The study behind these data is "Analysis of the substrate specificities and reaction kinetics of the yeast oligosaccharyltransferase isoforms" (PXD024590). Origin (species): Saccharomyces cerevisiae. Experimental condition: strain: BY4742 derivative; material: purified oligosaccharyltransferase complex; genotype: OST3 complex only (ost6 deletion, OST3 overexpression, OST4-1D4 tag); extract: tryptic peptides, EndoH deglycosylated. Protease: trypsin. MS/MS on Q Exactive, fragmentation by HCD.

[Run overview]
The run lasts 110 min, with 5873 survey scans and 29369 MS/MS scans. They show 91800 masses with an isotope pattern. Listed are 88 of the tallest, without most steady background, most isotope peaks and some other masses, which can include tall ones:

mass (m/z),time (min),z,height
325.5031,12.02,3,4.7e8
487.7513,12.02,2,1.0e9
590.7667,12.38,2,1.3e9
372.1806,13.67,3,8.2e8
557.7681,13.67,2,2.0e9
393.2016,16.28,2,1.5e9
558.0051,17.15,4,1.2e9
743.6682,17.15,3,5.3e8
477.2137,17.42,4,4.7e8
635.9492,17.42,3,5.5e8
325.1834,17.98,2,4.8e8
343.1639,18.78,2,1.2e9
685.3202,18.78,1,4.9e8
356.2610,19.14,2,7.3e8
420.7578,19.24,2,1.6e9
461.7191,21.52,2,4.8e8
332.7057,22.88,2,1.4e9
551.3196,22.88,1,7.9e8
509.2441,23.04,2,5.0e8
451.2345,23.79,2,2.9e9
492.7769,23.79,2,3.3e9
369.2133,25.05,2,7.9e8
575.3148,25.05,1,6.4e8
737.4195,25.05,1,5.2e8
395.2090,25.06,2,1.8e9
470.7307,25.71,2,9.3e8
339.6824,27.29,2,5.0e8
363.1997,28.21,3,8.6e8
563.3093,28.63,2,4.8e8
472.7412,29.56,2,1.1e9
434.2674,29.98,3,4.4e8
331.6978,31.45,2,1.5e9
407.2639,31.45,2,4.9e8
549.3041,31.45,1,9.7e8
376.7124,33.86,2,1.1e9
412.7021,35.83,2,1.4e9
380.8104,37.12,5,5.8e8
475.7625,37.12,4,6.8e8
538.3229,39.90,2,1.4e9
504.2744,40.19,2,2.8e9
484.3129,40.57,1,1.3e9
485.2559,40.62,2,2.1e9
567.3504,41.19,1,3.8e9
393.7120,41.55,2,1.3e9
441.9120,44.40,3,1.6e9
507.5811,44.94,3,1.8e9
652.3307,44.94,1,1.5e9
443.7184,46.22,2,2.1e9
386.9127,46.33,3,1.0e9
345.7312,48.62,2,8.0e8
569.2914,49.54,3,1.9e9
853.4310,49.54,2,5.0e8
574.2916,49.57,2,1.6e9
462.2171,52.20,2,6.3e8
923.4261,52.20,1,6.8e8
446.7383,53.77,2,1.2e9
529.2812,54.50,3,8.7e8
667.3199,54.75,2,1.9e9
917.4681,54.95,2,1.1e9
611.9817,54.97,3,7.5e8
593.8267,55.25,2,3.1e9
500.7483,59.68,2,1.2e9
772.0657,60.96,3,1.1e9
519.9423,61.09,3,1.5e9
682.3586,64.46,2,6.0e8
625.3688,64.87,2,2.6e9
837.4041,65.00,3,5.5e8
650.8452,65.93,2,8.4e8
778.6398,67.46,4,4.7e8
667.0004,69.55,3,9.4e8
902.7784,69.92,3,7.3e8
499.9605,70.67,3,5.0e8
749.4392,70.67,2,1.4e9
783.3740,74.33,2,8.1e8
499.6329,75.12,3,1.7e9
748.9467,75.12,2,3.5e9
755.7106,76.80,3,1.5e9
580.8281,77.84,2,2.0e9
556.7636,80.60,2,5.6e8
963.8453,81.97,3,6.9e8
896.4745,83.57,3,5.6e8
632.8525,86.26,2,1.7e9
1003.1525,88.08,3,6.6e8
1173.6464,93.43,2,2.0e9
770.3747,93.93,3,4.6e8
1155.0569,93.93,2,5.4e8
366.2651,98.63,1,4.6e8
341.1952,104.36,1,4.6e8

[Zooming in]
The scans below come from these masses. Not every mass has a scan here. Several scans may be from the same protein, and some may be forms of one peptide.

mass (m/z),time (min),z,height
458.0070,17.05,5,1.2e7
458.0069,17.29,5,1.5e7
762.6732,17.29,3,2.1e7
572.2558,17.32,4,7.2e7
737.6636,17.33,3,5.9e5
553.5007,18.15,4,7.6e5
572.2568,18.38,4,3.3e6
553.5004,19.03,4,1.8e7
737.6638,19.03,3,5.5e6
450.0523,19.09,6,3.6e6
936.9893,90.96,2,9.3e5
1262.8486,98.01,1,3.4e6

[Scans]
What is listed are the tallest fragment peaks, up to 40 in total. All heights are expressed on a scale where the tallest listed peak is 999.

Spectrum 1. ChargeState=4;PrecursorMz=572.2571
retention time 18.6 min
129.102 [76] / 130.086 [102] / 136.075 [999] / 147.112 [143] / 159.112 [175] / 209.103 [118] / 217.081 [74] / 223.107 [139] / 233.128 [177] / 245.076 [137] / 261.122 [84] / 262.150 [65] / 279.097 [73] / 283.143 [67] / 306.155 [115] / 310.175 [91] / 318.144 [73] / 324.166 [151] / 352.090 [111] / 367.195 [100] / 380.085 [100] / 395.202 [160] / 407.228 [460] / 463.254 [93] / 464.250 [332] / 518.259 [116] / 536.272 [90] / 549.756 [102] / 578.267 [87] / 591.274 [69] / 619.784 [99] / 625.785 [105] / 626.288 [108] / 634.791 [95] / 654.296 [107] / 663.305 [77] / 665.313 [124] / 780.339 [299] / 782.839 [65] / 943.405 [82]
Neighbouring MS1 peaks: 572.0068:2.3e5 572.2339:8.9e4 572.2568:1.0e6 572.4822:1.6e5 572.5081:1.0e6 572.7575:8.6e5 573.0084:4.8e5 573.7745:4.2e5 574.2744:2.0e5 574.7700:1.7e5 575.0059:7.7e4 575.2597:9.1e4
Peak labels:
mz,ion
147.112,y1 +K
310.175,y2 +Y
407.228,y3 +P
536.272,y4 +E
665.313,y5 +E
780.339,y6 +D
943.405,y7 +Y
324.166,b3 +SVH
395.202,b4 +A
549.756,b10^2
578.267,b11^2 +G
129.102,y1-18
130.086,y1-17
518.259,y4-18
306.155,b3-18
619.784,b12-18^2
663.305,b13-18^2
159.112,a2
209.103,HA internal
217.081,DE-28 internal
233.128,PY-28 internal
245.076,DE internal
261.122,PY internal
279.097,YD internal
136.075,immonium Y
Best candidate: SVHAVHSH(cam)ADGTSYDEEPYK (prob. 35%) or SVHAVH(cam)SHADGTSYDEEPYK (prob. 35%) or SVHAVHSHAD(cam)GTSYDEEPYK (prob. 5%)
Protein: Dolichyl-diphosphooligosaccharide--protein glycosyltransferase subunit WBP1 (WBP1, P33767), if the peptide is right

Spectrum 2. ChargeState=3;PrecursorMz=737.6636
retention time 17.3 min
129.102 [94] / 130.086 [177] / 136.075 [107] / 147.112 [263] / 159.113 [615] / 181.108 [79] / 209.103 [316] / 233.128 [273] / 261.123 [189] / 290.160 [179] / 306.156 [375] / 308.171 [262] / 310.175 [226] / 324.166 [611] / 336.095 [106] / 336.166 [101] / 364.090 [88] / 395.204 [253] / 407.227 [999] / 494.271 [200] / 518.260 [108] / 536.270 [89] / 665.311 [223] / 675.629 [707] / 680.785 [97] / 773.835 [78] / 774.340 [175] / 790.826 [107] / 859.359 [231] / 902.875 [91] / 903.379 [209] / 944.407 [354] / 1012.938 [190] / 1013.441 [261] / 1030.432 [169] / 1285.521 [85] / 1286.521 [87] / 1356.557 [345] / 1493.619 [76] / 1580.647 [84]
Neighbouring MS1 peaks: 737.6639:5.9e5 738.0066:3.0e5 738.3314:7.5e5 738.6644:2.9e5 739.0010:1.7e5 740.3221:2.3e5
Peak labels:
mz,ion
147.112,y1 +K
310.175,y2 +Y
407.227,y3 +P
536.270,y4 +E
665.311,y5 +E
1030.432,y8 +SYD
1285.521,y11 +D(-h2o)GT
1356.557,y12 +A
1493.619,y13 +H
1580.647,y14 +S
790.826,y14^2
859.359,y15^2 +H
944.407,y17^2 +AV
1012.938,y18^2 +H
675.629,y18^3
324.166,b3 +SVH
395.204,b4 +A
494.271,b5 +V
773.835,b15^2
902.875,b17^2 +EE
129.102,y1-18
130.086,y1-17
518.260,y4-18
306.156,b3-18
159.113,a2
181.108,HA-28 internal
209.103,HA internal
233.128,PY-28 internal
261.123,PY internal
308.171,VHA internal
136.075,immonium Y
1013.441,y18^2 iso1
1286.521,y11 iso1
Best candidate: SVHAVHSHAD(-h2o)GTSYDEEPYK (prob. 70%) or SVHAVHSHADGT(-h2o)SYDEEPYK (prob. 15%)
Protein: Dolichyl-diphosphooligosaccharide--protein glycosyltransferase subunit WBP1 (WBP1, P33767)

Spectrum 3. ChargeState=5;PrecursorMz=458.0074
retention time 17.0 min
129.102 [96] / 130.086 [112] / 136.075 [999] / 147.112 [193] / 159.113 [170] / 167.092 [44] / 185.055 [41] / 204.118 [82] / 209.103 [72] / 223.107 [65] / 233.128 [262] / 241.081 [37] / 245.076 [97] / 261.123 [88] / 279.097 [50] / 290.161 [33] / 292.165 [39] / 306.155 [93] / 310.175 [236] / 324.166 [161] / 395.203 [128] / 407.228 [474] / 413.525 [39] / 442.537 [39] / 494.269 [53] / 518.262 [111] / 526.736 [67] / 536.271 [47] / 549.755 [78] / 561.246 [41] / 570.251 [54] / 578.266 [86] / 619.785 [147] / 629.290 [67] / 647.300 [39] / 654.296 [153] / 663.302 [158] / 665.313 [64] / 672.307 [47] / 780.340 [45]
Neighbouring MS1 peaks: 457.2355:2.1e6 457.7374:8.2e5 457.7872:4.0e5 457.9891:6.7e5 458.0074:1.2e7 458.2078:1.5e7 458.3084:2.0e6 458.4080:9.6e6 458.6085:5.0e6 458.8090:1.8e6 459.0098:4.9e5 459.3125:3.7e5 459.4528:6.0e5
Peak labels:
mz,ion
147.112,y1 +K
310.175,y2 +Y
407.228,y3 +P
204.118,y3^2
536.271,y4 +E
665.313,y5 +E
780.340,y6 +D
324.166,b3 +SVH
395.203,b4 +A
494.269,b5 +V
549.755,b10^2
578.266,b11^2 +G
672.307,b13^2 +TS
129.102,y1-18
130.086,y1-17
292.165,y2-18
518.262,y4-18
647.300,y5-18
306.155,b3-18
619.785,b12-18^2
663.302,b13-18^2
159.113,a2
209.103,HA internal
233.128,PY-28 internal
245.076,DE internal
261.123,PY internal
279.097,YD internal
136.075,immonium Y
Best candidate: SVHAVHSH(cam)ADGTSYDEEPYK (prob. 35%) or SVHAVH(cam)SHADGTSYDEEPYK (prob. 35%) or SVHAVHSHAD(cam)GTSYDEEPYK (prob. 5%)
Protein: Dolichyl-diphosphooligosaccharide--protein glycosyltransferase subunit WBP1 (WBP1, P33767), if the peptide is right

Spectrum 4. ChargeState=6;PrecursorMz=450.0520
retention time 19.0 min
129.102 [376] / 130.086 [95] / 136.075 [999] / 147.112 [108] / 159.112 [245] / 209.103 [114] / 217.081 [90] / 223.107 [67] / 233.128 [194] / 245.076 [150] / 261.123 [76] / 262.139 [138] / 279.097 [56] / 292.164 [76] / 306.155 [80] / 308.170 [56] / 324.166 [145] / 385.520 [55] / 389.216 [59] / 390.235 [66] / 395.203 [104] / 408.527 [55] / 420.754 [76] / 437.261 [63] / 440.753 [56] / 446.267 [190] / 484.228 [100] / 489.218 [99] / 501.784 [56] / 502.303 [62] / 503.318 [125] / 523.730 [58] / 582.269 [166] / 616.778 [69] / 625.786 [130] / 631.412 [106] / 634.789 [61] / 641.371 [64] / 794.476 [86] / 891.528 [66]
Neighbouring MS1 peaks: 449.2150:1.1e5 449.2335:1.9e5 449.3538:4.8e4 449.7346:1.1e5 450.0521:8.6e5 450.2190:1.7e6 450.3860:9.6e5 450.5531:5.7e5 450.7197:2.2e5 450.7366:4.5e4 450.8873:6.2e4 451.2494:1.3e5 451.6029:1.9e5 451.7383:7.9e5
Peak labels: none made
Best candidate: no reliable match

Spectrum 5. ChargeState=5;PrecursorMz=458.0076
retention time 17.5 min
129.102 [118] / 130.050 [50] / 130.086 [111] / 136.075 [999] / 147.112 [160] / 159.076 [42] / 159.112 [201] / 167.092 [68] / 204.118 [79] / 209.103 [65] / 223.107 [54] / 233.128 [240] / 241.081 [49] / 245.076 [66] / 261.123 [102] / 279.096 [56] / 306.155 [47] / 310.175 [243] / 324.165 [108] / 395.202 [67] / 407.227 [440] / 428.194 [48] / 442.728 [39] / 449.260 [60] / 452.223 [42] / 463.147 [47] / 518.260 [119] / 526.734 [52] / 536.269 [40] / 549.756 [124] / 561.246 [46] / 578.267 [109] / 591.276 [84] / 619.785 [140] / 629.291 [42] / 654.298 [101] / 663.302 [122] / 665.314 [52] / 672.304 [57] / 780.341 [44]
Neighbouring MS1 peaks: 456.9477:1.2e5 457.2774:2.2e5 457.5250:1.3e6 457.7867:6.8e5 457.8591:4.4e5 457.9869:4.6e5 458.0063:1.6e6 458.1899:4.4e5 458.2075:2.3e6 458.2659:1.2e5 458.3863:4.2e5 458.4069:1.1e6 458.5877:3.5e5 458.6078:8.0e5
Peak labels:
mz,ion
147.112,y1 +K
310.175,y2 +Y
407.227,y3 +P
204.118,y3^2
536.269,y4 +E
665.314,y5 +E
780.341,y6 +D
324.165,b3 +SVH
395.202,b4 +A
549.756,b10^2
578.267,b11^2 +G
672.304,b13^2 +TS
129.102,y1-18
130.086,y1-17
518.260,y4-18
306.155,b3-18
619.785,b12-18^2
663.302,b13-18^2
159.112,a2
159.076,GT internal
209.103,HA internal
233.128,PY-28 internal
245.076,DE internal
261.123,PY internal
279.096,YD internal
452.223,AVH(cam)S internal
136.075,immonium Y
Best candidate: SVHAVH(cam)SHADGTSYDEEPYK (prob. 30%) or SVHAVHSH(cam)ADGTSYDEEPYK (prob. 30%) or SVHAVHSHAD(cam)GTSYDEEPYK (prob. 5%)
Protein: Dolichyl-diphosphooligosaccharide--protein glycosyltransferase subunit WBP1 (WBP1, P33767), if the peptide is right

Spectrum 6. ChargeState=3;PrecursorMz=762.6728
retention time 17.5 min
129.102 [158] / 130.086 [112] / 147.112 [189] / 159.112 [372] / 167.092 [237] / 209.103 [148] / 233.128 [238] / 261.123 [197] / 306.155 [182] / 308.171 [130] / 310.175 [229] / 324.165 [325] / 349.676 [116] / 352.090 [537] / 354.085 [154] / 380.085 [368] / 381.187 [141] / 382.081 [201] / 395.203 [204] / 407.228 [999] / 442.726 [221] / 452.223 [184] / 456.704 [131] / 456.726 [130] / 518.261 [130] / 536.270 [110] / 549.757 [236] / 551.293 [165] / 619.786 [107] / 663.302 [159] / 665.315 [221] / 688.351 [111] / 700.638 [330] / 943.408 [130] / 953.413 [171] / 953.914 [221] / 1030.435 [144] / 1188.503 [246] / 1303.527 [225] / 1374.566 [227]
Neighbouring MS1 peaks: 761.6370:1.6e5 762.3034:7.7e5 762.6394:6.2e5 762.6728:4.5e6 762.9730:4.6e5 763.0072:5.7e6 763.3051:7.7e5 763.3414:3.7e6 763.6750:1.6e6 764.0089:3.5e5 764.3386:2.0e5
Peak labels: none made
Best candidate: no peptide assigned

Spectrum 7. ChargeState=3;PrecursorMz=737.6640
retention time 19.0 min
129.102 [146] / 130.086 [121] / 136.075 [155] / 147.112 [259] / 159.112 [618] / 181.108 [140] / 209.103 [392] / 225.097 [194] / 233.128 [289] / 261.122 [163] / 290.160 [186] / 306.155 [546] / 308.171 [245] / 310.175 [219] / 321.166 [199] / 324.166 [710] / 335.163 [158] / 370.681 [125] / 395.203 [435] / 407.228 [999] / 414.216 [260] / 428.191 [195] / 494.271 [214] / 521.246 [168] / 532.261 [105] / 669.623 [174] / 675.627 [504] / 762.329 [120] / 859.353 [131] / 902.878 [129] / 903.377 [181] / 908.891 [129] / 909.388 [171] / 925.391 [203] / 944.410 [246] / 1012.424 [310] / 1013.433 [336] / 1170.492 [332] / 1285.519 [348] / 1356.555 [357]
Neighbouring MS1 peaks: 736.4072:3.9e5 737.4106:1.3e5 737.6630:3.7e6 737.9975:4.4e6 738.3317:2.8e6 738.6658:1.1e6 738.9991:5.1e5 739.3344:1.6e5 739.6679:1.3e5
Peak labels:
mz,ion
147.112,y1 +K
310.175,y2 +Y
407.228,y3 +P
762.329,y6 +D(-h2o)EE
925.391,y7 +Y
1012.424,y8 +S
1170.492,y10 +GT
1285.519,y11 +D
1356.555,y12 +A
859.353,y15^2 +HSH
908.891,y16^2 +V
944.410,y17^2 +A
675.627,y18^3 +H
324.166,b3 +SVH
395.203,b4 +A
494.271,b5 +V
521.246,b10^2
902.878,b17^2
129.102,y1-18
130.086,y1-17
306.155,b3-18
159.112,a2
181.108,HA-28 internal
209.103,HA internal
225.097,HS internal
233.128,PY-28 internal
261.122,PY internal
308.171,VHA internal
136.075,immonium Y
903.377,b17^2 iso1
909.388,y16^2 iso1
1013.433,y8 iso1
Best candidate: SVHAVHSHADGTSYD(-h2o)EEPYK (prob. 60%) or SVHAVHSHADGTSYDE(-h2o)EPYK (prob. 15%) or SVHAVHSHADGTSYDEE(-h2o)PYK (prob. 15%)
Protein: Dolichyl-diphosphooligosaccharide--protein glycosyltransferase subunit WBP1 (WBP1, P33767)

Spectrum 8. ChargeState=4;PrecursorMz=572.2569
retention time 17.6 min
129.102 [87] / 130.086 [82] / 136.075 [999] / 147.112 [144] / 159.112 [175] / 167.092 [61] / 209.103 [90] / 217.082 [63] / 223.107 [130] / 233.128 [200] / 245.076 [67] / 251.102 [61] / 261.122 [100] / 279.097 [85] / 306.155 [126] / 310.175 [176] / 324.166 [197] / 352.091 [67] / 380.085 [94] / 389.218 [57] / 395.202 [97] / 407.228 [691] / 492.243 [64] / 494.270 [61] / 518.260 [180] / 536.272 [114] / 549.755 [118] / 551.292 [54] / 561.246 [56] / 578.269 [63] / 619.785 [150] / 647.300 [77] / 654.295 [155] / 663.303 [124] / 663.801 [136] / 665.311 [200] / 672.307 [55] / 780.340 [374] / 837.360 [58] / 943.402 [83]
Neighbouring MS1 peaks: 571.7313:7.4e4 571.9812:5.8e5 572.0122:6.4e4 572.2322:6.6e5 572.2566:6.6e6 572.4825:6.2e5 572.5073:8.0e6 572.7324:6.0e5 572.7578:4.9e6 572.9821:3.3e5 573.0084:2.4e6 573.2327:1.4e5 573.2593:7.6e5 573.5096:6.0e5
Peak labels:
mz,ion
147.112,y1 +K
310.175,y2 +Y
407.228,y3 +P
536.272,y4 +E
665.311,y5 +E
780.340,y6 +D
943.402,y7 +Y
324.166,b3 +SVH
395.202,b4 +A
494.270,b5 +V
492.243,b9^2
549.755,b10^2 +D
578.269,b11^2 +G
672.307,b13^2 +TS
129.102,y1-18
130.086,y1-17
389.218,y3-18
518.260,y4-18
647.300,y5-18
306.155,b3-18
619.785,b12-18^2
663.303,b13-18^2
159.112,a2
209.103,HA internal
217.082,DE-28 internal
223.107,SY-28 internal
233.128,PY-28 internal
245.076,DE internal
251.102,SY internal
261.122,PY internal
279.097,YD internal
136.075,immonium Y
663.801,b13-18^2 iso1
Best candidate: SVHAVHSH(cam)ADGTSYDEEPYK (prob. 35%) or SVHAVH(cam)SHADGTSYDEEPYK (prob. 35%)
Protein: Dolichyl-diphosphooligosaccharide--protein glycosyltransferase subunit WBP1 (WBP1, P33767), if the peptide is right

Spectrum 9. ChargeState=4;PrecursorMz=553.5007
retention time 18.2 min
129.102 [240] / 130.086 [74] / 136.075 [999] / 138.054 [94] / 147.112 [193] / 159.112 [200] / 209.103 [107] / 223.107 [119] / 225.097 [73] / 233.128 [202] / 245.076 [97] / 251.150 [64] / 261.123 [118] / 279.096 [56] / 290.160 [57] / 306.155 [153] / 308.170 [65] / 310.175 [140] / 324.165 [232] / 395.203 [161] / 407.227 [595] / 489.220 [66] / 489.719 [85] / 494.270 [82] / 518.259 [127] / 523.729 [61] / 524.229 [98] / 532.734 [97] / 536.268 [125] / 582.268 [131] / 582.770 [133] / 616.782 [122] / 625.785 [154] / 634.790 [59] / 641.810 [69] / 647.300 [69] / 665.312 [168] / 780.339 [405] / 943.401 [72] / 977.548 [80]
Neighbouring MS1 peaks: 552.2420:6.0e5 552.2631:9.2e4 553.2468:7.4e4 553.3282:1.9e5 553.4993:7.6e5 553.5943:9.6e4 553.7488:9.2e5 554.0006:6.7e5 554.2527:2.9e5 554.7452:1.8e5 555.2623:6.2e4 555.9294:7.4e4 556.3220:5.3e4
Peak labels:
mz,ion
147.112,y1 +K
310.175,y2 +Y
407.227,y3 +P
536.268,y4 +E
665.312,y5 +E
780.339,y6 +D
943.401,y7 +Y
324.165,b3 +SVH
395.203,b4 +A
494.270,b5 +V
634.790,b13^2
129.102,y1-18
130.086,y1-17
518.259,y4-18
647.300,y5-18
306.155,b3-18
582.268,b12-18^2
625.785,b13-18^2
159.112,a2
209.103,HA internal
225.097,HS internal
233.128,PY-28 internal
245.076,DE internal
261.123,PY internal
279.096,YD internal
308.170,VHA internal
136.075,immonium Y
582.770,b12-18^2 iso1
Best candidate: SVHAVHSHAD(-h2o)GTSYDEEPYK (prob. 60%) or SVHAVHSHADGT(-h2o)SYDEEPYK (prob. 10%) or SVHAVHSHADGTS(-h2o)YDEEPYK (prob. 5%) or SVHAVHS(-h2o)HADGTSYDEEPYK (prob. 5%)
Protein: Dolichyl-diphosphooligosaccharide--protein glycosyltransferase subunit WBP1 (WBP1, P33767)

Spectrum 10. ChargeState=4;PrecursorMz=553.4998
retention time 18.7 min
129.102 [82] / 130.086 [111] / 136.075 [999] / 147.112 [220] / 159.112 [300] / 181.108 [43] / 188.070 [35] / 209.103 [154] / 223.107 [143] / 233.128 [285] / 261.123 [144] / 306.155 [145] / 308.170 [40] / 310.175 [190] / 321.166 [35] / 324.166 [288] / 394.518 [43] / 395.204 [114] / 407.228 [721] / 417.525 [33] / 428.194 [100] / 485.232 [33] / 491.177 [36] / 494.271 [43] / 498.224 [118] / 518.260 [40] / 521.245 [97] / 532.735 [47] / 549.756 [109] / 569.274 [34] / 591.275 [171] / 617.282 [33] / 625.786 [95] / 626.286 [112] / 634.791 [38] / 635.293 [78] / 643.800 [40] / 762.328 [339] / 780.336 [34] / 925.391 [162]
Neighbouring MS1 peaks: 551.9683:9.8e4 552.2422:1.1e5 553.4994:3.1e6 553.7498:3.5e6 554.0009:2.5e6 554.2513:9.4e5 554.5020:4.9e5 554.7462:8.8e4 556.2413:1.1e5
Peak labels:
mz,ion
147.112,y1 +K
310.175,y2 +Y
407.228,y3 +P
762.328,y6 +D(-h2o)EE
925.391,y7 +Y
324.166,b3 +SVH
395.204,b4 +A
494.271,b5 +V
521.245,b10^2
549.756,b11^2 +G
643.800,b13^2 +TS
129.102,y1-18
130.086,y1-17
518.260,y4-18
306.155,b3-18
591.275,b12-18^2
634.791,b13-18^2
159.112,a2
181.108,HA-28 internal
209.103,HA internal
233.128,PY-28 internal
261.123,PY internal
308.170,VHA internal
136.075,immonium Y
Best candidate: SVHAVHSHADGTSYD(-h2o)EEPYK (prob. 35%) or SVHAVHSHADGTSYDEE(-h2o)PYK (prob. 25%) or SVHAVHSHADGT(-h2o)SYDEEPYK (prob. 15%) or SVHAVHSHADGTSYDE(-h2o)EPYK (prob. 10%)
Protein: Dolichyl-diphosphooligosaccharide--protein glycosyltransferase subunit WBP1 (WBP1, P33767)

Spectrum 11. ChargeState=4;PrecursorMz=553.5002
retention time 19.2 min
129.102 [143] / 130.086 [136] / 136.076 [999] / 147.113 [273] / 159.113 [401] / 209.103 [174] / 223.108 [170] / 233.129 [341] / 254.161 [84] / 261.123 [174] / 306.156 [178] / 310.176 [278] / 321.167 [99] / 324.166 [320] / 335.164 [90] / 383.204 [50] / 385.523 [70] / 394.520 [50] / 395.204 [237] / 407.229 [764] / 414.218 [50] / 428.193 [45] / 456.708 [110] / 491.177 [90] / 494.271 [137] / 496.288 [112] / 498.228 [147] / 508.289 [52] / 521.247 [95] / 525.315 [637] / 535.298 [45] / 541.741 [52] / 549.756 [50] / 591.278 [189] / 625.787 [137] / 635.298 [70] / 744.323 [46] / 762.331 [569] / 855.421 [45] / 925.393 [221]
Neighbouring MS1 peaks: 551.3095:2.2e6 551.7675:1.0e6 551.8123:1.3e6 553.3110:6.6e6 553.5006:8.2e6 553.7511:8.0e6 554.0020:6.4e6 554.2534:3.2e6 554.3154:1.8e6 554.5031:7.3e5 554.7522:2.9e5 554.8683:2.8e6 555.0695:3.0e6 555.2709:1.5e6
Peak labels:
mz,ion
147.113,y1 +K
310.176,y2 +Y
407.229,y3 +P
762.331,y6 +D(-h2o)EE
925.393,y7 +Y
324.166,b3 +SVH
395.204,b4 +A
494.271,b5 +V
855.421,b8 +HSH
521.247,b10^2 +AD
549.756,b11^2 +G
129.102,y1-18
130.086,y1-17
744.323,y6-18
306.156,b3-18
591.278,b12-18^2
159.113,a2
209.103,HA internal
233.129,PY-28 internal
261.123,PY internal
136.076,immonium Y
Best candidate: SVHAVHSHADGTSYD(-h2o)EEPYK (prob. 60%) or SVHAVHSHADGTSYDE(-h2o)EPYK (prob. 15%) or SVHAVHSHADGTSYDEE(-h2o)PYK (prob. 15%)
Protein: Dolichyl-diphosphooligosaccharide--protein glycosyltransferase subunit WBP1 (WBP1, P33767)

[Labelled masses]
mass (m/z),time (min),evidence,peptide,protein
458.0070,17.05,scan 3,SVHAVHSH(cam)ADGTSYDEEPYK (only a guess),"WBP1, if the peptide is right"
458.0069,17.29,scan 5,SVHAVH(cam)SHADGTSYDEEPYK (only a guess),"WBP1, if the peptide is right"
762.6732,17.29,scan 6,unassigned,-
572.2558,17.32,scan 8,SVHAVHSH(cam)ADGTSYDEEPYK (only a guess),"WBP1, if the peptide is right"
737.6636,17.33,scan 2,SVHAVHSHAD(-h2o)GTSYDEEPYK (site uncertain),WBP1
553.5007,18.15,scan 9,SVHAVHSHAD(-h2o)GTSYDEEPYK (site uncertain),WBP1
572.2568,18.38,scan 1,SVHAVHSH(cam)ADGTSYDEEPYK (only a guess),"WBP1, if the peptide is right"
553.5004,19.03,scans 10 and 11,SVHAVHSHADGTSYD(-h2o)EEPYK (site uncertain),WBP1
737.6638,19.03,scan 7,SVHAVHSHADGTSYD(-h2o)EEPYK (site uncertain),WBP1
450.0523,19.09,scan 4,unassigned,-
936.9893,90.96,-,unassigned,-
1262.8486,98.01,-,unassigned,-